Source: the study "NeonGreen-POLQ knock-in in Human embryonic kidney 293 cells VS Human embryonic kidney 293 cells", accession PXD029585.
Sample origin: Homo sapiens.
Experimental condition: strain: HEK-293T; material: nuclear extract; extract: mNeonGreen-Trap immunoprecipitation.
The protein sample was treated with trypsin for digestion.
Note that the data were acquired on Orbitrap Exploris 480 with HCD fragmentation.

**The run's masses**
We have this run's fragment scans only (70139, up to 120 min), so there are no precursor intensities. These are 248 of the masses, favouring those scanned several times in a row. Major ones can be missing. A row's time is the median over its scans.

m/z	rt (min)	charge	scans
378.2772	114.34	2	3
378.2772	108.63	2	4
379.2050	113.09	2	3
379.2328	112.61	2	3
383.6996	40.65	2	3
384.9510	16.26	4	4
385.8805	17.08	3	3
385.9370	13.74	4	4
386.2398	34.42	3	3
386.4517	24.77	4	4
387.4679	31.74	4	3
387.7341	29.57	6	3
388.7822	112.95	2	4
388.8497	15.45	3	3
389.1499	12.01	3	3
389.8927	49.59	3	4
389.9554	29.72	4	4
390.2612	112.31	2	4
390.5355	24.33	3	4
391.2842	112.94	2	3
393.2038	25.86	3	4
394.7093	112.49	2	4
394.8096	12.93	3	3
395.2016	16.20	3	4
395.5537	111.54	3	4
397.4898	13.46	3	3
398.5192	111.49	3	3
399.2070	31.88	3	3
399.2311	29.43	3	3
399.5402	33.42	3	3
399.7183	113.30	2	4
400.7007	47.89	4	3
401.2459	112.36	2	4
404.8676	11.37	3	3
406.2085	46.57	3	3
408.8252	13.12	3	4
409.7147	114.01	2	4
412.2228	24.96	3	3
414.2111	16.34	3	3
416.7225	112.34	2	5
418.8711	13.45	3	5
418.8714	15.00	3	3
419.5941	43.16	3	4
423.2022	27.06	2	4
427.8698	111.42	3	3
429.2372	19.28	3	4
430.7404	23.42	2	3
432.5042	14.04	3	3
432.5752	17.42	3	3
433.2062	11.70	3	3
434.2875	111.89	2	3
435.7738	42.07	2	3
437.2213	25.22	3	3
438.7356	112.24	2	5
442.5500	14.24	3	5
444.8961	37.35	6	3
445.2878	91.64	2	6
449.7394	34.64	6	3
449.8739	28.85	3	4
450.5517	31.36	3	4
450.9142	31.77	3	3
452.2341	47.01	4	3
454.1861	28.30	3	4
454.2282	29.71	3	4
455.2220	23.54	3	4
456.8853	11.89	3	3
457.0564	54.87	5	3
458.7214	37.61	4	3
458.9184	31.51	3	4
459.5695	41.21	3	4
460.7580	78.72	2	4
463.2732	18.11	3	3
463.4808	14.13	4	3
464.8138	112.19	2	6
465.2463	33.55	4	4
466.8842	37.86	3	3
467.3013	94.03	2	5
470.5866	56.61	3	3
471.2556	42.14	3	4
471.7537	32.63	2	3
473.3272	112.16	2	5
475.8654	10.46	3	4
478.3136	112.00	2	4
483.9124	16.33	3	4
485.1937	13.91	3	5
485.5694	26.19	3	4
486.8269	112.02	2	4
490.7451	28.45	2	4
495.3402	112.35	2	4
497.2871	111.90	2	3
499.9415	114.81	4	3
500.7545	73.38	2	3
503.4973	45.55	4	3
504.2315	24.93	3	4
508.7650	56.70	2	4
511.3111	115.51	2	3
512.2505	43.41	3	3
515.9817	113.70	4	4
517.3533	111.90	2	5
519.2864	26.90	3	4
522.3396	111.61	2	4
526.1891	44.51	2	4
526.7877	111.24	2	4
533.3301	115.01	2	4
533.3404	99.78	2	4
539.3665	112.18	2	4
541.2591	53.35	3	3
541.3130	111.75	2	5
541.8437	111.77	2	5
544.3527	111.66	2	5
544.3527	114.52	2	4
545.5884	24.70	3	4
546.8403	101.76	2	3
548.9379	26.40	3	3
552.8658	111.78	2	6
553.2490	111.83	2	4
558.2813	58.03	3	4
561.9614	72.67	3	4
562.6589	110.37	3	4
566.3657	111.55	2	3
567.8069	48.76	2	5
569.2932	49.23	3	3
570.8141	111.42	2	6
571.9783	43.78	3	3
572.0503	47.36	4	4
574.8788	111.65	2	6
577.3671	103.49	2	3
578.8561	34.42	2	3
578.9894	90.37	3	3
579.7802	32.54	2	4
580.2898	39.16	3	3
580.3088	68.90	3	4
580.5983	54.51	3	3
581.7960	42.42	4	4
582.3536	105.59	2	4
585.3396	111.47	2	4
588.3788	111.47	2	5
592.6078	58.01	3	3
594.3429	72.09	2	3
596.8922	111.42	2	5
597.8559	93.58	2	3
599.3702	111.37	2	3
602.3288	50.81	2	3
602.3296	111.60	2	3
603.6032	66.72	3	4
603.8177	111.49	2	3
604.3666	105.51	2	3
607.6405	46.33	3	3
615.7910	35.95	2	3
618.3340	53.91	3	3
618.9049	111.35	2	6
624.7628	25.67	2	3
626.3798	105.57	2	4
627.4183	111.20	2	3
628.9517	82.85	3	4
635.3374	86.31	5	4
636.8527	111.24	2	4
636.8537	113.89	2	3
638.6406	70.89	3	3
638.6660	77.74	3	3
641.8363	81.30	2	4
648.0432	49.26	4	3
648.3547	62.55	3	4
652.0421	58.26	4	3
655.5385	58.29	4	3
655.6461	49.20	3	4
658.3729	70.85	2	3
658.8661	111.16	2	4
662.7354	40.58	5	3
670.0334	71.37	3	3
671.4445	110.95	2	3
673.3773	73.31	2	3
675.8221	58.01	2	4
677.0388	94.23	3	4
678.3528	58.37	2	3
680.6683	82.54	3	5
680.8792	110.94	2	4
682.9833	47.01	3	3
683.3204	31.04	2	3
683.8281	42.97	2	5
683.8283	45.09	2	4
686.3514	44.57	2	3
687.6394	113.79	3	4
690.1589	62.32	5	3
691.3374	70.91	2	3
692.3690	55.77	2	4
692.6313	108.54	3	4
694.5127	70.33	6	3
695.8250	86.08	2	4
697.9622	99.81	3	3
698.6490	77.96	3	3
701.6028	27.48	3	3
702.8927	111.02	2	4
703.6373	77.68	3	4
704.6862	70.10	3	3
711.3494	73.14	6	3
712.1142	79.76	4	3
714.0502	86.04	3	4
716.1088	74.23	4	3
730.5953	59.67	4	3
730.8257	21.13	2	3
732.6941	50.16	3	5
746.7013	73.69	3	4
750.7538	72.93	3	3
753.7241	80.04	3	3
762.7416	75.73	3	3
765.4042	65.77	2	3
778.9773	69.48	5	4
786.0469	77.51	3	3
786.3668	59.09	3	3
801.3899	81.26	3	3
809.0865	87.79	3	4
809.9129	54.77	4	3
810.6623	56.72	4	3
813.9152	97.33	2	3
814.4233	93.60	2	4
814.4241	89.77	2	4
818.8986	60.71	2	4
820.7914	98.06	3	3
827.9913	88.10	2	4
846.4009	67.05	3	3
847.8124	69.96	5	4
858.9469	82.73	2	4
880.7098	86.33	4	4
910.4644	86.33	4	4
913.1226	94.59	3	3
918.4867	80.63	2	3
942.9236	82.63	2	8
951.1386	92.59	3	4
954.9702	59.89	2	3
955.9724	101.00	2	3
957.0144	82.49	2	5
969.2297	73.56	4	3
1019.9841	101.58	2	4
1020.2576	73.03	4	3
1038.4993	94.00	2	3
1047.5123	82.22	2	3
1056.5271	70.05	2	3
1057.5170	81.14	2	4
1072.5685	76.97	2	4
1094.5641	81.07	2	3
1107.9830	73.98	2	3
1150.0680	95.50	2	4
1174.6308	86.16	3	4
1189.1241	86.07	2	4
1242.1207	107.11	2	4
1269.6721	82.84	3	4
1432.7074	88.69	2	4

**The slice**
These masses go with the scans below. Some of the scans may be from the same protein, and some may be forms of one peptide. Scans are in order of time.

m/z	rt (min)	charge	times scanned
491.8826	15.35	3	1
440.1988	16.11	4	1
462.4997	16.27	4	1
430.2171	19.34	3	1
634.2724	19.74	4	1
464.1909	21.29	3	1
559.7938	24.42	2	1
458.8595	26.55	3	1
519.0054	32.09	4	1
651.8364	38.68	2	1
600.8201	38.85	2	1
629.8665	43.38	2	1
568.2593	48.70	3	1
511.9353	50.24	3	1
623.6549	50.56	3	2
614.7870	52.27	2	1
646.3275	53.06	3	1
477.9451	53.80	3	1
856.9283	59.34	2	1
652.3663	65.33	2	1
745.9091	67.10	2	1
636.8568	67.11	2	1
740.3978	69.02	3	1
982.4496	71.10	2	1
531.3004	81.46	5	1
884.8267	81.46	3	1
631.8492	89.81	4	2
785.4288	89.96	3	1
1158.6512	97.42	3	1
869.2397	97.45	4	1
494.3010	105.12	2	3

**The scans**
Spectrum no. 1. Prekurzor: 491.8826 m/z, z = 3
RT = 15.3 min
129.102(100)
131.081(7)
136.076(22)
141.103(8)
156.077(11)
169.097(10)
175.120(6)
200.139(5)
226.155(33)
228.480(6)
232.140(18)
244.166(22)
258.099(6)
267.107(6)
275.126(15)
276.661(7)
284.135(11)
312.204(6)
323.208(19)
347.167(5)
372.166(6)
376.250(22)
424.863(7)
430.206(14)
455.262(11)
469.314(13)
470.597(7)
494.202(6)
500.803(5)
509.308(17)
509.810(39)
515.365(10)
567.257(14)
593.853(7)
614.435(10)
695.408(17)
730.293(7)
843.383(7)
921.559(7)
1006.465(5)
Peak labels:
| m/z | ion |
|---|---|
| 175.120 | y1 +R |
| 232.140 | y2 +G |
| 347.167 | y3 +D |
| 494.202 | y4 +M[+15.9949] |
| 275.126 | b2 +HH |
| 730.293 | b5 +EYY |
| 843.383 | b6 +L |
| 430.206 | y4-CH4SO |
| 136.076 | Y immonium |
Interpretation: HHEYYLHM[+15.9949]DGR (very high)

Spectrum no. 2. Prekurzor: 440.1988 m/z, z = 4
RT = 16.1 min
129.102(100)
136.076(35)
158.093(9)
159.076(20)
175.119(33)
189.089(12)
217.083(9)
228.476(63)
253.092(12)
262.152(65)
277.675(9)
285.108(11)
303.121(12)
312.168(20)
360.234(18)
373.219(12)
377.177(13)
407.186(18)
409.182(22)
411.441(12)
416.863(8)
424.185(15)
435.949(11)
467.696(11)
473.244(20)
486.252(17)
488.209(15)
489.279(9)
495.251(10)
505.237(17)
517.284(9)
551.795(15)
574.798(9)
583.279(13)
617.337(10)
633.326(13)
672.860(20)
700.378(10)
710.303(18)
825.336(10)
Peak labels:
| m/z | ion |
|---|---|
| 175.119 | y1 +R |
| 262.152 | y2 +S |
| 377.177 | y3 +D |
| 189.089 | y3^2+ |
| 505.237 | y4 +Q |
| 633.326 | y5 +K |
| 411.441 | y12^4+ |
| 253.092 | b2 +DH |
| 710.303 | b5 +RDW |
| 825.336 | b6 +D |
| 158.093 | y1-NH3 |
| 488.209 | y4-NH3 |
| 435.949 | parent-NH3^4+ |
| 136.076 | Y immonium |
Interpretation: DHRDWDHYKQDSR (very high)

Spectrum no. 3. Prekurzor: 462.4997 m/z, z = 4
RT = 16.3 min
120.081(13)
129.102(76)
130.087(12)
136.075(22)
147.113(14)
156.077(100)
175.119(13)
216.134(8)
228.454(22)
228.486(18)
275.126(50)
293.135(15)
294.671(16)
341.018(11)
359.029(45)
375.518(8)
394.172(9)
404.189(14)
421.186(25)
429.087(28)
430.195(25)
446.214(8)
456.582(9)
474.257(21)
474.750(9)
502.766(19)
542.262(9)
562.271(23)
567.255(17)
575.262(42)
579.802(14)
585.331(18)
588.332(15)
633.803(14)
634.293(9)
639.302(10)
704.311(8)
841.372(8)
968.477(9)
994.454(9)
Peak labels:
| m/z | ion |
|---|---|
| 147.113 | y1 +K |
| 588.332 | y5 |
| 294.671 | y5^2+ |
| 585.331 | b5 |
| 474.257 | b8^2+ +PHQ |
| 502.766 | b9^2+ +G |
| 579.802 | b11^2+ +PG |
| 129.102 | y1-H2O |
| 130.087 | y1-NH3 |
| 120.081 | b2-NH3^2+ |
Interpretation: RVSLEPHQGPGTPESKK (high)

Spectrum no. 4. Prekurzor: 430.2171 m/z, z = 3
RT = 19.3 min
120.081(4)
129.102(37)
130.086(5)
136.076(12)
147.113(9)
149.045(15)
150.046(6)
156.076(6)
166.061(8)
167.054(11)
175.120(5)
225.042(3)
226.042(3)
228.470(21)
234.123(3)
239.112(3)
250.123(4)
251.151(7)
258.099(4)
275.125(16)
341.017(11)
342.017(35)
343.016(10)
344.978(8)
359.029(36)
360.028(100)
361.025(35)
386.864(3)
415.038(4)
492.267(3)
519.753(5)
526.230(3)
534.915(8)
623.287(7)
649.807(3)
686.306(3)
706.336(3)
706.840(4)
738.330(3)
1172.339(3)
Peak labels:
| m/z | ion |
|---|---|
| 147.113 | y1 +K |
| 250.123 | y2 +C |
| 526.230 | y4 +FE |
| 623.287 | y5 +P |
| 519.753 | y9^2+ |
| 251.151 | b2 +IH |
| 129.102 | y1-H2O |
| 130.086 | y1-NH3 |
| 120.081 | F immonium |
Interpretation: IHTGEKPFECK (low) / LHTGEKPFECK (low)

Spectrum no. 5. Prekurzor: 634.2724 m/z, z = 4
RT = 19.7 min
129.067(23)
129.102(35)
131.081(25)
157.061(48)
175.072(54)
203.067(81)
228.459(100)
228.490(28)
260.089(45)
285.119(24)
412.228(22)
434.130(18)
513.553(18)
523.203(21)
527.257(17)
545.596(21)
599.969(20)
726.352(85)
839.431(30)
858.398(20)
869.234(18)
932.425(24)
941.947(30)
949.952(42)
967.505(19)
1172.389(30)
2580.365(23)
Peak labels:
| m/z | ion |
|---|---|
| 412.228 | y3 +HQK |
| 527.257 | y4 +D |
| 726.352 | y6 +AQ |
| 839.431 | y7 +I |
| 967.505 | y8 +Q |
| 949.952 | y17^2+ |
| 203.067 | b2 +SD |
| 260.089 | b3 +G |
| 434.130 | b5 +AC |
| 129.102 | y1-H2O |
| 175.072 | a2 |
| 129.067 | int(GA) |
Interpretation: SDGACDSPSSDKENSSQIAQDHQK (high)

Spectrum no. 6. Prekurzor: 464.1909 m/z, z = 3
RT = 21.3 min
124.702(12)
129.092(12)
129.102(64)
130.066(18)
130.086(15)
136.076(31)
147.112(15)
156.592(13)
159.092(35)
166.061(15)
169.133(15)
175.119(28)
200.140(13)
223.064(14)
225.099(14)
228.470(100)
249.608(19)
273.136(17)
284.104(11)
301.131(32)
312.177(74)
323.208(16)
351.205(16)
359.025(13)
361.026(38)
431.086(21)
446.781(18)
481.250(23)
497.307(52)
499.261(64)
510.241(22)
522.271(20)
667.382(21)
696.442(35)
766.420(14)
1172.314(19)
Peak labels:
| m/z | ion |
|---|---|
| 175.119 | y1 +R |
| 312.177 | y2 +H |
| 156.592 | y2^2+ |
| 301.131 | b2 +YH |
| 510.241 | y4-CH4SO |
| 273.136 | a2 |
| 136.076 | Y immonium |
| 159.092 | W immonium |
Interpretation: YHSDWQM[+15.9949]DHR (high)

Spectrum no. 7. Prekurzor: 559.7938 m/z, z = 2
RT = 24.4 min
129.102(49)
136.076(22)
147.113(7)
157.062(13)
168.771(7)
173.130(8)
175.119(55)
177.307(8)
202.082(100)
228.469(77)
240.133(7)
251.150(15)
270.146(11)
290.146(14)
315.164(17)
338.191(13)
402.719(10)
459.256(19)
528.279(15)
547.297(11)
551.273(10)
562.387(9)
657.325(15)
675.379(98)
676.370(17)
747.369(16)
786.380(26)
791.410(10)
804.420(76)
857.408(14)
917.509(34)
Peak labels:
| m/z | ion |
|---|---|
| 175.119 | y1 +R |
| 290.146 | y2 +D |
| 675.379 | y6 |
| 338.191 | y6^2+ |
| 804.420 | y7 +E |
| 917.509 | y8 +L |
| 459.256 | y8^2+ |
| 202.082 | b2 +SN |
| 315.164 | b3 +L |
Interpretation: SNLEGSLKDR (very high)

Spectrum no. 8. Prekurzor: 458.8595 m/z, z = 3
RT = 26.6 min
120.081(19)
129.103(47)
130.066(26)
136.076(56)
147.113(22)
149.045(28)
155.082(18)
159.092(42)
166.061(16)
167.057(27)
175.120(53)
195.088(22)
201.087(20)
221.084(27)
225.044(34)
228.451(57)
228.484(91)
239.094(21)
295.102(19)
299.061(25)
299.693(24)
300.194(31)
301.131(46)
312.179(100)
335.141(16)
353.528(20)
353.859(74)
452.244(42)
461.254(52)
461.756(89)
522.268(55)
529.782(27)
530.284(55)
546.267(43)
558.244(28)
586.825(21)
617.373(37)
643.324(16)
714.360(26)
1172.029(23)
Compared with scan 6, the neutral mass is about 15.99 Da lighter. The peaks in common include scan 6's b2, y1 and y2.
Peak labels:
| m/z | ion |
|---|---|
| 175.120 | y1 +R |
| 312.179 | y2 +H |
| 558.244 | y4 +MD |
| 301.131 | b2 +YH |
| 335.141 | y5-NH3^2+ |
| 136.076 | Y immonium |
| 159.092 | W immonium |
Interpretation: YHSDWQMDHR (high)

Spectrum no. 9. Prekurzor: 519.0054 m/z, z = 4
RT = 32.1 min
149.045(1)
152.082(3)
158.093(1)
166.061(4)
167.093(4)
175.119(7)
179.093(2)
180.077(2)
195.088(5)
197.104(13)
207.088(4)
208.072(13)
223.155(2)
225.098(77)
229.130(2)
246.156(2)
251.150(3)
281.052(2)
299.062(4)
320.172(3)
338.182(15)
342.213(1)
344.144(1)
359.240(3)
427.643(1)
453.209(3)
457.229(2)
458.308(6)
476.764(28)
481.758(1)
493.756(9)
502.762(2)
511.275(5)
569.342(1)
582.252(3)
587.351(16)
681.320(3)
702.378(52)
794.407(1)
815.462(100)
Peak labels:
| m/z | ion |
|---|---|
| 175.119 | y1 +R |
| 158.093 | y1-NH3 |
Interpretation: KGTGLGYGHPGLASSEEAEGR (low)

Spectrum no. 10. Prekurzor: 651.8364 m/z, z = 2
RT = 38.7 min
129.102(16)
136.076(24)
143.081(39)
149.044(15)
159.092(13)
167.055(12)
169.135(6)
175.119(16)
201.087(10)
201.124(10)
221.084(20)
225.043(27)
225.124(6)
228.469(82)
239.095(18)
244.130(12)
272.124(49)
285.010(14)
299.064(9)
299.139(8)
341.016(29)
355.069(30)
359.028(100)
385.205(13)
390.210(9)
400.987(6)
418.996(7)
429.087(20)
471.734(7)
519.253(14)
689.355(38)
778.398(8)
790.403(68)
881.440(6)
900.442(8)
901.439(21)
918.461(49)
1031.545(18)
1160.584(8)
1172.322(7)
Peak labels:
| m/z | ion |
|---|---|
| 175.119 | y1 +R |
| 390.210 | y3 +TN |
| 519.253 | y4 +E |
| 689.355 | y6 +GL |
| 790.403 | y7 +T |
| 918.461 | y8 +Q |
| 1031.545 | y9 +L |
| 1160.584 | y10 +E |
| 143.081 | b2 +AA |
| 272.124 | b3 +E |
| 385.205 | b4 +L |
| 900.442 | y8-H2O |
| 901.439 | y8-NH3 |
| 244.130 | a3 |
| 201.087 | int(AE) |
Interpretation: AAELQTGLETNR (very high)

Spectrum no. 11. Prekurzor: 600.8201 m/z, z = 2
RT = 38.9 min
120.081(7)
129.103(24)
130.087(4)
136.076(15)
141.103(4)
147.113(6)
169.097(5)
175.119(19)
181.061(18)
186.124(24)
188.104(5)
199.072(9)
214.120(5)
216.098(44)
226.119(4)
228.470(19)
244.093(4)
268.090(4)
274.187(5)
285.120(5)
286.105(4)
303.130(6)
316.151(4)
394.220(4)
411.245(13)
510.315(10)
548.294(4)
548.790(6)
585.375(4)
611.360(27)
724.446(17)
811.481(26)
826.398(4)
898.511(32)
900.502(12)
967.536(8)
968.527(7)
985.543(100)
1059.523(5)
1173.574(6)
Peak labels:
| m/z | ion |
|---|---|
| 175.119 | y1 +R |
| 274.187 | y2 +V |
| 411.245 | y3 +H |
| 510.315 | y4 +V |
| 611.360 | y5 +T |
| 724.446 | y6 +L |
| 811.481 | y7 +S |
| 898.511 | y8 +S |
| 985.543 | y9 +S |
| 216.098 | b2 +SQ |
| 303.130 | b3 +S |
| 394.220 | y3-NH3 |
| 967.536 | y9-H2O |
| 968.527 | y9-NH3 |
| 548.294 | y10-H2O^2+ |
| 548.790 | y10-NH3^2+ |
| 199.072 | b2-NH3 |
| 285.120 | b3-H2O |
| 286.105 | b3-NH3 |
| 188.104 | a2 |
Interpretation: SQSSSLTVHVR (very high)

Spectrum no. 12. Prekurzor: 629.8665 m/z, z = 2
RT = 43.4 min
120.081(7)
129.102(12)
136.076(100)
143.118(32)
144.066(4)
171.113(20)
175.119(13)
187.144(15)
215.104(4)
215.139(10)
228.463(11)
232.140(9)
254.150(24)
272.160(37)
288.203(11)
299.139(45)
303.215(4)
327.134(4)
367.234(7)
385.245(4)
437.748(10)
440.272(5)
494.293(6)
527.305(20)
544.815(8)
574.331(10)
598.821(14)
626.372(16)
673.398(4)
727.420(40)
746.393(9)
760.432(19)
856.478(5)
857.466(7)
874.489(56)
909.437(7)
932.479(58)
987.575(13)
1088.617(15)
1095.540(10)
Peak labels:
| m/z | ion |
|---|---|
| 303.215 | y2 +RK |
| 440.272 | y3 +H |
| 527.305 | y4 +S |
| 626.372 | y5 +V |
| 727.420 | y6 +T |
| 874.489 | y7 +F |
| 437.748 | y7^2+ |
| 987.575 | y8 +L |
| 494.293 | y8^2+ |
| 1088.617 | y9 +T |
| 544.815 | y9^2+ |
| 171.113 | b2 +GI |
| 272.160 | b3 +T |
| 385.245 | b4 +L |
| 129.102 | y1-H2O |
| 856.478 | y7-H2O |
| 857.466 | y7-NH3 |
| 254.150 | b3-H2O |
| 367.234 | b4-H2O |
| 143.118 | a2 |
| 187.144 | int(IT-CO) |
| 215.139 | int(IT) |
| 120.081 | F immonium |
Interpretation: GITLFTVSHRK (very high)

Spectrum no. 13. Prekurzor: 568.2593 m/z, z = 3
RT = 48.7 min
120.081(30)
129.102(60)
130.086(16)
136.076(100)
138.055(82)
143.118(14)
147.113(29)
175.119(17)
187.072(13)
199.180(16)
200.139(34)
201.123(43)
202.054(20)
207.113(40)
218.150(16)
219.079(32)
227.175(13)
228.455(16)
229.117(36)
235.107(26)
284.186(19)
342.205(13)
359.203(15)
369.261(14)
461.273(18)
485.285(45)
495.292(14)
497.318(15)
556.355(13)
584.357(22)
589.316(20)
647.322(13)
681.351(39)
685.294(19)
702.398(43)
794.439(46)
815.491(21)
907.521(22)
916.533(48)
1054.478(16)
Peak labels:
| m/z | ion |
|---|---|
| 147.113 | y1 +K |
| 461.273 | y4 +GKE |
| 1054.478 | y9 |
| 685.294 | y12^2+ +GEE |
| 235.107 | b2 +YA |
| 129.102 | y1-H2O |
| 130.086 | y1-NH3 |
| 207.113 | a2 |
| 120.081 | F immonium |
| 136.076 | Y immonium |
Interpretation: YAVGEECDFEVGKEK (high)
Apparently also in the isolation window: AM[+15.9949]TILLEEAK, charge 2, m/z 567.81; its peaks: y2 218.150, b2 219.079, y5 589.316, y6 702.398, y7 815.491, y8 916.533

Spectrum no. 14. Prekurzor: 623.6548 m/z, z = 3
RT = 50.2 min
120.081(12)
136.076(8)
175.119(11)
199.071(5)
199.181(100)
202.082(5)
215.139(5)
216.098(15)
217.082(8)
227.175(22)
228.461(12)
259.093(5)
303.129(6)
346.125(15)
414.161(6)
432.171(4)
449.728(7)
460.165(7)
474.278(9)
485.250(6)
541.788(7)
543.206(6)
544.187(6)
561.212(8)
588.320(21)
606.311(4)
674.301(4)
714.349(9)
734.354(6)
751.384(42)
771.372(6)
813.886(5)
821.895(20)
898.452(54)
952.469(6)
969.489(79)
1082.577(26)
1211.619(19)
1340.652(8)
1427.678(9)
Peak labels:
| m/z | ion |
|---|---|
| 175.119 | y1 +R |
| 474.278 | y4 +GNK |
| 588.320 | y5 +N |
| 751.384 | y6 +Y |
| 898.452 | y7 +F |
| 449.728 | y7^2+ |
| 969.489 | y8 +A |
| 485.250 | y8^2+ |
| 1082.577 | y9 +I |
| 541.788 | y9^2+ |
| 1211.619 | y10 +E |
| 606.311 | y10^2+ |
| 1340.652 | y11 +E |
| 1427.678 | y12 +S |
| 714.349 | y12^2+ |
| 771.372 | y13^2+ +N |
| 821.895 | y14^2+ +T |
| 227.175 | b2 +LI |
| 734.354 | y6-NH3 |
| 952.469 | y8-NH3 |
| 199.181 | a2 |
| 199.071 | int(SE-H2O) |
| 202.082 | int(NS) |
| 215.139 | int(IT) |
| 216.098 | int(TN) |
| 217.082 | int(SE) |
| 259.093 | int(EE) |
| 303.129 | int(TNS) |
| 346.125 | int(SEE) |
| 432.171 | int(TNSE) |
| 460.165 | int(NSEE) |
| 120.081 | F immonium |
| 136.076 | Y immonium |
Interpretation: LITNSEEIAFYNGNKR (very high)

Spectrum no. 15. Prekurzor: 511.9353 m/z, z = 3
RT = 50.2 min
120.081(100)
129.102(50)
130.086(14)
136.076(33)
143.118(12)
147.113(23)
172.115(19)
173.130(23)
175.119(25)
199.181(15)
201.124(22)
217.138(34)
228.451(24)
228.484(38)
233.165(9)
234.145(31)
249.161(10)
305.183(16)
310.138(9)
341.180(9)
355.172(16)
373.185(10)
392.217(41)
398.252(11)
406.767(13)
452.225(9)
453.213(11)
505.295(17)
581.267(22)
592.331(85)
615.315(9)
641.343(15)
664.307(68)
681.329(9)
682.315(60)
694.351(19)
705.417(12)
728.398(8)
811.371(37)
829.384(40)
Peak labels:
| m/z | ion |
|---|---|
| 147.113 | y1 +K |
| 234.145 | y2 +S |
| 305.183 | y3 +A |
| 392.217 | y4 +S |
| 505.295 | y5 +I |
| 592.331 | y6 +S |
| 705.417 | y7 +I |
| 373.185 | b3 +ESR |
| 682.315 | b6 +PPD |
| 829.384 | b7 +F |
| 615.315 | b11^2+ |
| 694.351 | b13^2+ +AS |
| 129.102 | y1-H2O |
| 130.086 | y1-NH3 |
| 355.172 | b3-H2O |
| 452.225 | b4-H2O |
| 453.213 | b4-NH3 |
| 664.307 | b6-H2O |
| 811.371 | b7-H2O |
| 173.130 | int(IS-CO) |
| 201.124 | int(IS) |
| 310.138 | int(PPD) |
| 120.081 | F immonium |
Interpretation: ESRPPDFISISASK (very high)

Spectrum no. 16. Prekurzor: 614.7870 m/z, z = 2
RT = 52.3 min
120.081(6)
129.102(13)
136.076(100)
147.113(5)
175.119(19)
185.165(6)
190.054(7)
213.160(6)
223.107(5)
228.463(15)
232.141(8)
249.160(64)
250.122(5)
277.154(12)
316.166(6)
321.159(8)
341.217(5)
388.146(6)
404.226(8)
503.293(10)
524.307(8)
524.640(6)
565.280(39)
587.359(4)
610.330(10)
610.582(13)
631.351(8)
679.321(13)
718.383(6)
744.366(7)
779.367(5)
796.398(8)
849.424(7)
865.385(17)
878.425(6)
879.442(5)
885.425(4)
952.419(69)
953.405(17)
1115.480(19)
Peak labels:
| m/z | ion |
|---|---|
| 147.113 | y1 +K |
| 250.122 | y2 +C |
| 321.159 | y3 +A |
| 565.280 | y5 +PF |
| 679.321 | y6 +N |
| 865.385 | y8 +GE |
| 952.419 | y9 +S |
| 1115.480 | y10 +Y |
| 277.154 | b2 +IY |
| 129.102 | y1-H2O |
| 249.160 | a2 |
| 316.166 | int(PFA) |
| 388.146 | int(SGEN) |
| 120.081 | F immonium |
| 136.076 | Y immonium |
Interpretation: IYSGENPFACK (very high)

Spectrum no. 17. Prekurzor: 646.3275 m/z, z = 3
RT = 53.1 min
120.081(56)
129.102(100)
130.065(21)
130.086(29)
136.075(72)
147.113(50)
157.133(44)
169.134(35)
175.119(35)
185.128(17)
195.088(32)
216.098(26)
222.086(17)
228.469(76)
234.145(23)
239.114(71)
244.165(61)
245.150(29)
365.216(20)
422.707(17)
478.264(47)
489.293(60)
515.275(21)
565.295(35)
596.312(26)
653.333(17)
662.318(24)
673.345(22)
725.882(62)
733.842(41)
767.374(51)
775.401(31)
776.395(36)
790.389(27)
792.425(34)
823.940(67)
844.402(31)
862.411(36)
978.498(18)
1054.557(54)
Peak labels:
| m/z | ion |
|---|---|
| 147.113 | y1 +K |
| 234.145 | y2 +S |
| 478.264 | y4 +PF |
| 565.295 | y5 +S |
| 792.425 | y7 +NL |
| 978.498 | y8 +W |
| 185.128 | b2 +AL |
| 862.411 | b9 |
| 129.102 | y1-H2O |
| 130.086 | y1-NH3 |
| 775.401 | y7-NH3 |
| 844.402 | b9-H2O |
| 422.707 | b9-H2O^2+ |
| 157.133 | a2 |
| 120.081 | F immonium |
Interpretation: ALGSHHTASPWNLSPFSK (high)

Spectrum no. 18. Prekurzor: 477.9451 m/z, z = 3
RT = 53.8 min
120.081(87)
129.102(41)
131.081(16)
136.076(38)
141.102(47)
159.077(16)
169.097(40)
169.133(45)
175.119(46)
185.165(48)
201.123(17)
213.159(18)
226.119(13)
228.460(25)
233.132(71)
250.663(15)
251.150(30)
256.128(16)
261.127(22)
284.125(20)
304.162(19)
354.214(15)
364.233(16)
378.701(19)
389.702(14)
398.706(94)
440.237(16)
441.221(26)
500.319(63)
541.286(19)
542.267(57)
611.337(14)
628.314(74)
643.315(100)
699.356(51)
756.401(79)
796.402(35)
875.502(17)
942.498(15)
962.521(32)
Peak labels:
| m/z | ion |
|---|---|
| 500.319 | y5 |
| 250.663 | y5^2+ |
| 875.502 | y8 +FEV |
| 962.521 | y9 +S |
| 213.159 | b2 +VL |
| 129.102 | y1-H2O |
| 185.165 | a2 |
| 120.081 | F immonium |
Interpretation: VLSGISFEVPAGKK (high)
Apparently also in the isolation window: M[+15.9949]LLDSVLTTHER, charge 3, m/z 477.58; its peaks: y1 175.119, b2 261.127, y2 304.162, y3 441.221, y4 542.267, y5 643.315, y6 756.401, y8 942.498

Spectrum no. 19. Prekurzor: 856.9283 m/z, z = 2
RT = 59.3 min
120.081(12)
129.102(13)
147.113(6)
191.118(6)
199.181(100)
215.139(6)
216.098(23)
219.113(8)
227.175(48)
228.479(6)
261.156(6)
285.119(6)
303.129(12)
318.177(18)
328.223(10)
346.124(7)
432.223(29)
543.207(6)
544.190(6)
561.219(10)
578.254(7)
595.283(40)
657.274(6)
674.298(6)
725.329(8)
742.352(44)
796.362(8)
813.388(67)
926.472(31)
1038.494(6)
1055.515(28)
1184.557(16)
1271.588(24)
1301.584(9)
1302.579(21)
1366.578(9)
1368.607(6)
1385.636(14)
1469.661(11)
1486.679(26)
Relative to scan 14, the neutral mass is about 156.10 Da lighter. The peaks in common include that scan's b2. Shifted by that mass: scan 14's y4 to 318.177 (y3 here), y5 to 432.223 (y4 here), y6 to 595.283 (y5 here), y7 to 742.352 (y6 here), y8 to 813.388 (y7 here).
Peak labels:
| m/z | ion |
|---|---|
| 147.113 | y1 +K |
| 261.156 | y2 +N |
| 318.177 | y3 +G |
| 432.223 | y4 +N |
| 595.283 | y5 +Y |
| 742.352 | y6 +F |
| 813.388 | y7 +A |
| 926.472 | y8 +I |
| 1055.515 | y9 +E |
| 1184.557 | y10 +E |
| 1271.588 | y11 +S |
| 1385.636 | y12 +N |
| 1486.679 | y13 +T |
| 227.175 | b2 +LI |
| 328.223 | b3 +T |
| 129.102 | y1-H2O |
| 578.254 | y5-NH3 |
| 725.329 | y6-NH3 |
| 796.362 | y7-NH3 |
| 1038.494 | y9-NH3 |
| 1368.607 | y12-NH3 |
| 1469.661 | y13-NH3 |
| 199.181 | a2 |
| 191.118 | int(AF-CO) |
| 215.139 | int(IT) |
| 216.098 | int(TN) |
| 219.113 | int(AF) |
| 285.119 | int(TNS-H2O) |
| 303.129 | int(TNS) |
| 346.124 | int(SEE) |
| 120.081 | F immonium |
Interpretation: LITNSEEIAFYNGNK (very high)

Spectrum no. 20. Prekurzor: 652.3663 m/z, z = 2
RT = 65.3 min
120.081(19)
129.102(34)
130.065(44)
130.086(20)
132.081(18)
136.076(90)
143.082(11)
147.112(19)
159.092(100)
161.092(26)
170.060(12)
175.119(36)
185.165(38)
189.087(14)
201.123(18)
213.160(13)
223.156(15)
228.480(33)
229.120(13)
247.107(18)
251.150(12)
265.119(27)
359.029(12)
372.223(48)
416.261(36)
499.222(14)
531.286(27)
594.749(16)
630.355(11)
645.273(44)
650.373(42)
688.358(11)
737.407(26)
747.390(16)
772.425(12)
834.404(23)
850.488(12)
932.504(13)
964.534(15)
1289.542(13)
Compared with scan 18, the neutral mass is about 128.10 Da lighter. The peaks in common include that scan's b2. Shifted by that mass: scan 18's y5 to 372.223 (y4 here), y8 to 747.390 (y7 here).
Peak labels:
| m/z | ion |
|---|---|
| 147.112 | y1 +K |
| 372.223 | y4 +PAG |
| 747.390 | y7 +FEV |
| 213.160 | b2 +VL |
| 932.504 | b9 |
| 129.102 | y1-H2O |
| 130.086 | y1-NH3 |
| 185.165 | a2 |
| 120.081 | F immonium |
Interpretation: VLSGISFEVPAGK (high)
Apparently also in the isolation window: EYLDYDDTRYHTMQAAVDAVAR, charge 4, m/z 651.55; its peaks: y1 175.119, y4 416.261, y5 531.286, y6 630.355, y8 772.425

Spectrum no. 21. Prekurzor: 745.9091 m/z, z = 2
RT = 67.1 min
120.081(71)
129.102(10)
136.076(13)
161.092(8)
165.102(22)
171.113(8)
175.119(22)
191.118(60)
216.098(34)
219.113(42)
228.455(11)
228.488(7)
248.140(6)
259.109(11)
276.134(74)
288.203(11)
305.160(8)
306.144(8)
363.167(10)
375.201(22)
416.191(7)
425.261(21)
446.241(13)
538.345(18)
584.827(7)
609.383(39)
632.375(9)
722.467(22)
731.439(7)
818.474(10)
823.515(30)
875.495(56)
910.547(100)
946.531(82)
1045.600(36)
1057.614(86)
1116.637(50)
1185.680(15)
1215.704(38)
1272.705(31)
Peak labels:
| m/z | ion |
|---|---|
| 175.119 | y1 +R |
| 288.203 | y2 +L |
| 425.261 | y3 +H |
| 538.345 | y4 +L |
| 609.383 | y5 +A |
| 722.467 | y6 +L |
| 823.515 | y7 +T |
| 910.547 | y8 +S |
| 1057.614 | y9 +F |
| 1185.680 | y10 +Q |
| 1272.705 | y11 +S |
| 219.113 | b2 +AF |
| 306.144 | b3 +S |
| 584.827 | y10-NH3^2+ |
| 416.191 | b4-H2O |
| 191.118 | a2 |
| 216.098 | int(SQ) |
| 363.167 | int(FSQ) |
| 120.081 | F immonium |
Interpretation: AFSQFSTLALHLR (very high)
Apparently also in the isolation window: FQVAVAGSVSGLVTR, charge 2, m/z 745.92; its peaks: b2 276.134, b3 375.201, b4 446.241, y6 632.375, y7 731.439, y8 818.474, y9 875.495, y10 946.531, y11 1045.600, y12 1116.637, y13 1215.704

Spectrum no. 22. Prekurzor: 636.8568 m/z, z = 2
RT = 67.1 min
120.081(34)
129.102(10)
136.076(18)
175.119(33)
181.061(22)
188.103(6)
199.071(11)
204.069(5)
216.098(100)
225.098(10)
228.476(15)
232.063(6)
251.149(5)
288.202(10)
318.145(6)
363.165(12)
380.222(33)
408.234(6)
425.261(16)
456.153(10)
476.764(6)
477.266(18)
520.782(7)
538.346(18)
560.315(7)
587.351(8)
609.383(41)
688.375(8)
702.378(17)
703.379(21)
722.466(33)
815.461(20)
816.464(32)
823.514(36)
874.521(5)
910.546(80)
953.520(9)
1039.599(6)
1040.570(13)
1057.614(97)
Compared with scan 21, the neutral mass is about 218.10 Da lighter. Shared peaks include scan 21's y2, y3, y4, y5, y6, y7, y8 and y9.
Peak labels:
| m/z | ion |
|---|---|
| 175.119 | y1 +R |
| 288.202 | y2 +L |
| 425.261 | y3 +H |
| 538.346 | y4 +L |
| 609.383 | y5 +A |
| 722.466 | y6 +L |
| 823.514 | y7 +T |
| 910.546 | y8 +S |
| 1057.614 | y9 +F |
| 216.098 | b2 +SQ |
| 363.165 | b3 +F |
| 408.234 | y3-NH3 |
| 1039.599 | y9-H2O |
| 199.071 | b2-NH3 |
| 188.103 | a2 |
| 251.149 | int(LH) |
| 120.081 | F immonium |
Interpretation: SQFSTLALHLR (very high)

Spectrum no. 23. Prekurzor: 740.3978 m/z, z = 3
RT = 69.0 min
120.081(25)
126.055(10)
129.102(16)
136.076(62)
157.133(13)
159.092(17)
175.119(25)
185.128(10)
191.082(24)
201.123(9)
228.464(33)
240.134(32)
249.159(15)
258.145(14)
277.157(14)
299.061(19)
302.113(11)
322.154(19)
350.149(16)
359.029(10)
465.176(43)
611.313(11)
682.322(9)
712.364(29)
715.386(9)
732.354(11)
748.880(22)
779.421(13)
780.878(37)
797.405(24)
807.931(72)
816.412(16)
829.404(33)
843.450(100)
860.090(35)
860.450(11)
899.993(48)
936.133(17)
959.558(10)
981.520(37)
Peak labels:
| m/z | ion |
|---|---|
| 175.119 | y1 +R |
| 959.558 | y8 |
| 715.386 | y12^2+ |
| 779.421 | y13^2+ +Q |
| 807.931 | y14^2+ +G |
| 843.450 | y15^2+ +A |
| 899.993 | y16^2+ +L |
| 981.520 | y17^2+ +Y |
| 258.145 | b3 +GSI |
| 240.134 | b3-H2O |
| 157.133 | int(LA-CO) |
| 185.128 | int(LA) |
| 201.123 | int(SI) |
| 249.159 | int(IY-CO) |
| 277.157 | int(IY) |
| 136.076 | Y immonium |
Interpretation: GSIYLAGQNIQDVSLESLRR (high)

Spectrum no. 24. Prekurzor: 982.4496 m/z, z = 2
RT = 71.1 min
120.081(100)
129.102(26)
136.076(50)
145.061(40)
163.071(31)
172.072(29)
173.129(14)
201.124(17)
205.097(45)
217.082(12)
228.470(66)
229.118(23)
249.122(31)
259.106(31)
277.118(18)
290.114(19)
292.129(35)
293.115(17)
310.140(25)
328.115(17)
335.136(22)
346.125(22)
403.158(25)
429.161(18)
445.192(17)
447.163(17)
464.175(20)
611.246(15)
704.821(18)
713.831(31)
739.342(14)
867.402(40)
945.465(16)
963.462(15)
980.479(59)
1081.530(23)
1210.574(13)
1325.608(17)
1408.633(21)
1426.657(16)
Peak labels:
| m/z | ion |
|---|---|
| 163.071 | y2 +GS |
| 310.140 | y3 +F |
| 172.072 | b2 +GN |
| 335.136 | b3 +Y |
| 464.175 | b4 +E |
| 611.246 | b5 +F |
| 739.342 | b6 +K |
| 867.402 | b7 +Q |
| 980.479 | b8 +I |
| 1081.530 | b9 +T |
| 1210.574 | b10 +E |
| 1325.608 | b11 +D |
| 1426.657 | b12 +T |
| 713.831 | b12^2+ |
| 145.061 | y2-H2O |
| 292.129 | y3-H2O |
| 963.462 | b8-NH3 |
| 1408.633 | b12-H2O |
| 704.821 | b12-H2O^2+ |
| 173.129 | int(TV-CO) |
| 201.124 | int(TV) |
| 205.097 | int(FG) |
| 217.082 | int(DT) |
| 229.118 | int(VE) |
| 249.122 | int(EF-CO) |
| 259.106 | int(EF-H2O) |
| 277.118 | int(EF) |
| 293.115 | int(YE) |
| 328.115 | int(TED-H2O) |
| 346.125 | int(TED) |
| 445.192 | int(EDTV) |
| 120.081 | F immonium |
| 136.076 | Y immonium |
Interpretation: GNYEFKQITEDTVEFGS (very high)

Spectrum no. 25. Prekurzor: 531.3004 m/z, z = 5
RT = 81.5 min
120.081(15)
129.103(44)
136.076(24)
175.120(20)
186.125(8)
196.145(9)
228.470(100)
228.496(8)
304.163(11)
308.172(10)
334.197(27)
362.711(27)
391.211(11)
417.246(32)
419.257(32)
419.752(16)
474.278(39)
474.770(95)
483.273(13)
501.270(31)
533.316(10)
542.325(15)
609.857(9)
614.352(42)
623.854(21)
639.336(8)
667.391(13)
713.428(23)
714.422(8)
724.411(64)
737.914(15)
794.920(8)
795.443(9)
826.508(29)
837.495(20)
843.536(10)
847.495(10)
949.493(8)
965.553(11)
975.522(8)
Peak labels:
| m/z | ion |
|---|---|
| 175.120 | y1 +R |
| 304.163 | y2 +E |
| 417.246 | y3 +L |
| 667.391 | y5 +HI |
| 334.197 | y5^2+ |
| 724.411 | y6 +G |
| 362.711 | y6^2+ |
| 837.495 | y7 +L |
| 419.257 | y7^2+ |
| 965.553 | y8 +Q |
| 483.273 | y8^2+ |
| 186.125 | b2 +KG |
| 501.270 | b5 +ISD |
| 614.352 | b6 +L |
| 713.428 | b7 +V |
| 826.508 | b8 +L |
| 542.325 | b10^2+ +KE |
| 623.854 | b11^2+ +Y |
| 737.914 | b13^2+ +LD |
| 474.278 | y8-H2O^2+ |
| 474.770 | y8-NH3^2+ |
| 533.316 | b10-H2O^2+ |
| 308.172 | int(LGH) |
| 136.076 | Y immonium |
Interpretation: KGISDLVLKEYLDNVQLGHILER (very high)

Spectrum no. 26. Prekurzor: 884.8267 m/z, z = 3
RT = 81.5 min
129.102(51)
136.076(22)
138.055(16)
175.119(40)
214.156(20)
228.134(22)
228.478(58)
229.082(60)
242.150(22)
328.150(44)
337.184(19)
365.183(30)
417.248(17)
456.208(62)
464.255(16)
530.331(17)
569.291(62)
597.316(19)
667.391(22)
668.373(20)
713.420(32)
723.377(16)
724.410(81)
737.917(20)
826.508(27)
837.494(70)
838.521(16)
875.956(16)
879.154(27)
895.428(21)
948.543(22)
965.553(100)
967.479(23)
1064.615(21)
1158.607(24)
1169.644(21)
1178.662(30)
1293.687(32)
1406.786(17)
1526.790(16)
The same neutral mass as scan 25, at another charge and at about the same time. The peaks in common include scan 25's b8, b13^2+, y1, y3, y5, y6, y7 and y8.
Peak labels:
| m/z | ion |
|---|---|
| 175.119 | y1 +R |
| 417.248 | y3 +LE |
| 530.331 | y4 +I |
| 667.391 | y5 +H |
| 724.410 | y6 +G |
| 837.494 | y7 +L |
| 965.553 | y8 +Q |
| 1064.615 | y9 +V |
| 1178.662 | y10 +N |
| 1293.687 | y11 +D |
| 1406.786 | y12 +L |
| 713.420 | b7 |
| 826.508 | b8 +L |
| 737.917 | b13^2+ |
| 948.543 | y8-NH3 |
| 597.316 | b6-NH3 |
| 879.154 | parent-NH3^3+ |
| 214.156 | int(QL-CO) |
| 228.134 | int(VQ) |
| 242.150 | int(QL) |
| 136.076 | Y immonium |
Interpretation: KGISDLVLKEYLDNVQLGHILER (very high)

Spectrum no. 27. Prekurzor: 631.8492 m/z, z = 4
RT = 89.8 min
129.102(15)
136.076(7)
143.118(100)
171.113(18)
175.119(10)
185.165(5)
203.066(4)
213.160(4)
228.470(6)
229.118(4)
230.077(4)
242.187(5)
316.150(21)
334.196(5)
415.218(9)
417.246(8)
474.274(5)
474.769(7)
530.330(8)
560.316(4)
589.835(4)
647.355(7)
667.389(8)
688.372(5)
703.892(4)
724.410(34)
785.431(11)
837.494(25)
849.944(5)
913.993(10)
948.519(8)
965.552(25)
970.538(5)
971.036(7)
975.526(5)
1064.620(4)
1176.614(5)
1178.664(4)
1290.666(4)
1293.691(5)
Relative to scan 26, this peptide measures about 128.09 Da lighter. The peaks in common include that scan's y4, y5, y6, y7, y8, y9, y10 and y11.
Peak labels:
| m/z | ion |
|---|---|
| 175.119 | y1 +R |
| 417.246 | y3 +LE |
| 530.330 | y4 +I |
| 667.389 | y5 +H |
| 334.196 | y5^2+ |
| 724.410 | y6 +G |
| 837.494 | y7 +L |
| 965.552 | y8 +Q |
| 1064.620 | y9 +V |
| 1178.664 | y10 +N |
| 589.835 | y10^2+ |
| 1293.691 | y11 +D |
| 647.355 | y11^2+ |
| 703.892 | y12^2+ +L |
| 849.944 | y14^2+ +EY |
| 913.993 | y15^2+ +K |
| 970.538 | y16^2+ +L |
| 171.113 | b2 +GI |
| 948.519 | y8-NH3 |
| 474.274 | y8-H2O^2+ |
| 474.769 | y8-NH3^2+ |
| 143.118 | a2 |
| 185.165 | int(LV-CO) |
| 203.066 | int(SD) |
| 213.160 | int(LV) |
| 229.118 | int(DL) |
| 230.077 | int(DN) |
| 242.187 | int(LK) |
| 316.150 | int(ISD) |
| 415.218 | int(SDLV) |
| 136.076 | Y immonium |
| 971.036 | y16^2+ isotope |
Interpretation: GISDLVLKEYLDNVQLGHILER (very high)

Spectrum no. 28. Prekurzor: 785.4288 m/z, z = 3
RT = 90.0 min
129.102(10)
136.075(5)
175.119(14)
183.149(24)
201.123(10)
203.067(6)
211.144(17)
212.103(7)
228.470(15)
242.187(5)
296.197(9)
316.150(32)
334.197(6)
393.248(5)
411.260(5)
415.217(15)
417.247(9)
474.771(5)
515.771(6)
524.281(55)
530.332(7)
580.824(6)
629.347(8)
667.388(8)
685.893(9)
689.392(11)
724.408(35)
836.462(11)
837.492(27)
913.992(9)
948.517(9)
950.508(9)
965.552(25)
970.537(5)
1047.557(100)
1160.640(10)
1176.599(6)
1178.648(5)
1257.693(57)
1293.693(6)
Against scan 27, this peptide measures about 170.10 Da lighter. The peaks in common include scan 27's y5^2+, y6, y7, y8, y10, y11, y15^2+ and y16^2+.
Peak labels:
| m/z | ion |
|---|---|
| 175.119 | y1 +R |
| 417.247 | y3 +LE |
| 530.332 | y4 +I |
| 667.388 | y5 +H |
| 334.197 | y5^2+ |
| 724.408 | y6 +G |
| 837.492 | y7 +L |
| 965.552 | y8 +Q |
| 1178.648 | y10 +NV |
| 1293.693 | y11 +D |
| 913.992 | y15^2+ |
| 970.537 | y16^2+ +L |
| 203.067 | b2 +SD |
| 316.150 | b3 +L |
| 415.217 | b4 +V |
| 948.517 | b8 |
| 1176.599 | b10 +LD |
| 474.771 | y8-NH3^2+ |
| 1160.640 | y10-H2O |
| 580.824 | y10-H2O^2+ |
| 242.187 | int(LK) |
| 136.075 | Y immonium |
Interpretation: SDLVLKEYLDNVQLGHILER (very high)

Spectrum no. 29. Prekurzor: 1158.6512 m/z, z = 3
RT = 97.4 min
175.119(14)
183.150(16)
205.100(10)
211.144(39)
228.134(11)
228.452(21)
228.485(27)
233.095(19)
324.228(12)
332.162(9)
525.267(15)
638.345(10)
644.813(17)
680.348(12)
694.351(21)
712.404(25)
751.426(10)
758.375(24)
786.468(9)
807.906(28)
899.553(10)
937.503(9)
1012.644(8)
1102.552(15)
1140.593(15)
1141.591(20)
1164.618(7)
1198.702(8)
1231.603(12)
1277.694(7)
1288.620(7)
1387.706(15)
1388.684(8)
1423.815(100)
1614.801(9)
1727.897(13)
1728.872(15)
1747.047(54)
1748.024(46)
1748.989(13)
Peak labels:
| m/z | ion |
|---|---|
| 786.468 | y7 |
| 899.553 | y8 +I |
| 1012.644 | y9 +I |
| 1198.702 | y11 +GE |
| 1423.815 | y14 +PGA |
| 712.404 | y14^2+ |
| 1747.047 | y17 +PLI |
| 233.095 | b2 +TM |
| 332.162 | b3 +V |
| 1102.552 | b10 |
| 1231.603 | b11 +E |
| 1288.620 | b12 +G |
| 644.813 | b12^2+ |
| 1387.706 | b13 +V |
| 694.351 | b13^2+ |
| 758.375 | b14^2+ +Q |
| 1614.801 | b15 +V |
| 807.906 | b15^2+ |
| 1727.897 | b16 +I |
| 205.100 | a2 |
| 183.150 | int(IP-CO) |
| 211.144 | int(IP) |
| 228.134 | int(VQ) |
| 324.228 | int(IPL) |
| 525.267 | int(PGAGEI) |
Interpretation: TMVSQQEKGIEGVQVIPLIPGAGEIIIADNIIK (high)

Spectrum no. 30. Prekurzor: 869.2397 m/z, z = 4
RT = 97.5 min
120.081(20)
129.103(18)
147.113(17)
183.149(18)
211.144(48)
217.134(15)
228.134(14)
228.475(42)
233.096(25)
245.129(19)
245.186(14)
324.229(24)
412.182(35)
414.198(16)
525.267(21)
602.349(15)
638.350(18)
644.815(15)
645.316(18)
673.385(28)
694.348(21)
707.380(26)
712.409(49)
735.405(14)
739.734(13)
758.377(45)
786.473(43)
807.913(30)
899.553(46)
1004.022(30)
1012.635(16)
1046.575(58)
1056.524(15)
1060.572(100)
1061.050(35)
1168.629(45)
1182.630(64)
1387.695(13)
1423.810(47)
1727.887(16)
Same neutral mass as scan 29, at another charge and at about the same time. Recurring here: scan 29's b14^2+, b15^2+, b16, y7, y8, y9, y14 and y14^2+.
Peak labels:
| m/z | ion |
|---|---|
| 147.113 | y1 +K |
| 602.349 | y5 |
| 673.385 | y6 +A |
| 786.473 | y7 +I |
| 899.553 | y8 +I |
| 1012.635 | y9 +I |
| 1423.810 | y14 |
| 712.409 | y14^2+ |
| 233.096 | b2 +TM |
| 644.815 | b12^2+ |
| 1387.695 | b13 +V |
| 694.348 | b13^2+ |
| 758.377 | b14^2+ +Q |
| 807.913 | b15^2+ +V |
| 1727.887 | b16 +I |
| 129.103 | y1-H2O |
| 324.229 | int(IPL) |
| 412.182 | int(PGAGE) |
| 414.198 | int(EGVQ) |
| 525.267 | int(PGAGEI) |
| 645.316 | b12^2+ isotope |
Interpretation: TMVSQQEKGIEGVQVIPLIPGAGEIIIADNIIK (high)

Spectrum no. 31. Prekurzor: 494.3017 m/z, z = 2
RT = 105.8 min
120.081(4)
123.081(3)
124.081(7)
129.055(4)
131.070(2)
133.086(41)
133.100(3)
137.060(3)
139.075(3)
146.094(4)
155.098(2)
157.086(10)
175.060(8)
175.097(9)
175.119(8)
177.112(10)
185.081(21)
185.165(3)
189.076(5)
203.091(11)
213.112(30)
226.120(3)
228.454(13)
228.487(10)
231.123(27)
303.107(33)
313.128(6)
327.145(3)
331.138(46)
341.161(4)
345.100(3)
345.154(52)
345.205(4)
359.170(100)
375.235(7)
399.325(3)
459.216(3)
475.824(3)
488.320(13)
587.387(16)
Peak labels: nothing assigned
Interpretation: unknown

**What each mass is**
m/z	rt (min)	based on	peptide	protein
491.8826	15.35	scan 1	HHEYYLHM[+15.9949]DGR	ABCD3
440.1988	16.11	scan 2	DHRDWDHYKQDSR	CHD1
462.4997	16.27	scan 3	RVSLEPHQGPGTPESKK	NUMA1
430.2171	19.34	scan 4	IHTGEKPFECK (I or L uncertain)	ZNF146 (or a close relative)
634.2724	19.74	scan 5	SDGACDSPSSDKENSSQIAQDHQK	BAZ1B
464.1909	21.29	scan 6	YHSDWQM[+15.9949]DHR	CHD1
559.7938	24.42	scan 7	SNLEGSLKDR	CHD1
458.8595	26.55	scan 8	YHSDWQMDHR	CHD1
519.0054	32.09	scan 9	KGTGLGYGHPGLASSEEAEGR (uncertain)	RBM6, if the peptide is right
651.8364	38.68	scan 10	AAELQTGLETNR	CEP57
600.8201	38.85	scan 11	SQSSSLTVHVR	ZNF146
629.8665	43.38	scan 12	GITLFTVSHRK	ABCD3
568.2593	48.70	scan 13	YAVGEECDFEVGKEK	BAZ1B
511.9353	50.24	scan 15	ESRPPDFISISASK	BBX
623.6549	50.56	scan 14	LITNSEEIAFYNGNKR	ABCD3
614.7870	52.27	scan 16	IYSGENPFACK	ZNF146
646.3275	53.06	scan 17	ALGSHHTASPWNLSPFSK	GATA3
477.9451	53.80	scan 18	VLSGISFEVPAGKK	ABCB7
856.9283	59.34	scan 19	LITNSEEIAFYNGNK	ABCD3
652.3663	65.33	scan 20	VLSGISFEVPAGK	ABCB7
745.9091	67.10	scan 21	AFSQFSTLALHLR	ZNF146
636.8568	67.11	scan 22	SQFSTLALHLR	ZNF146
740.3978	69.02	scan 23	GSIYLAGQNIQDVSLESLRR	ABCB7
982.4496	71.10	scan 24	GNYEFKQITEDTVEFGS	ABCD3
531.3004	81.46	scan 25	KGISDLVLKEYLDNVQLGHILER	ABCD3
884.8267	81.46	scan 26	KGISDLVLKEYLDNVQLGHILER	ABCD3
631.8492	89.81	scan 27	GISDLVLKEYLDNVQLGHILER	ABCD3
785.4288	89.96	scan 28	SDLVLKEYLDNVQLGHILER	ABCD3
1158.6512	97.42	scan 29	TMVSQQEKGIEGVQVIPLIPGAGEIIIADNIIK	ABCD3
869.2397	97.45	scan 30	TMVSQQEKGIEGVQVIPLIPGAGEIIIADNIIK	ABCD3
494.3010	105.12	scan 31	not assigned	-

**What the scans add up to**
- Scans 1, 12, 14, 19, 24, 25, 26, 27, 28, 29 and 30: 9 peptides of ATP-binding cassette sub-family D member 3 (ABCD3, P28288). These scans cover residues 272-287, 409-441, 535-557, 617-627 and 632-659 of its 659 residues.
- Scans 2, 6, 7 and 8: 3 peptides of Chromodomain-helicase-DNA-binding protein 1 (CHD1, O14646). These scans cover residues 1584-1596, 1617-1626 and 1660-1669 of its 1710 residues.
- Scans 4, 11, 16, 21 and 22: 5 peptides of Zinc finger protein OZF (ZNF146, Q15072). These scans cover residues 9-19, 93-103, 222-232 and 248-260 of its 292 residues. 1 of the peptides could also come from a close relative.
- Scans 5 and 13: 2 peptides of Tyrosine-protein kinase BAZ1B (BAZ1B, Q9UIG0). These scans cover residues 114-128 and 152-175 of its 1483 residues.
- Scans 18, 20 and 23: 3 peptides of Iron-sulfur clusters transporter ABCB7, mitochondrial (ABCB7, O75027). These scans cover residues 487-500 and 527-546 of its 752 residues.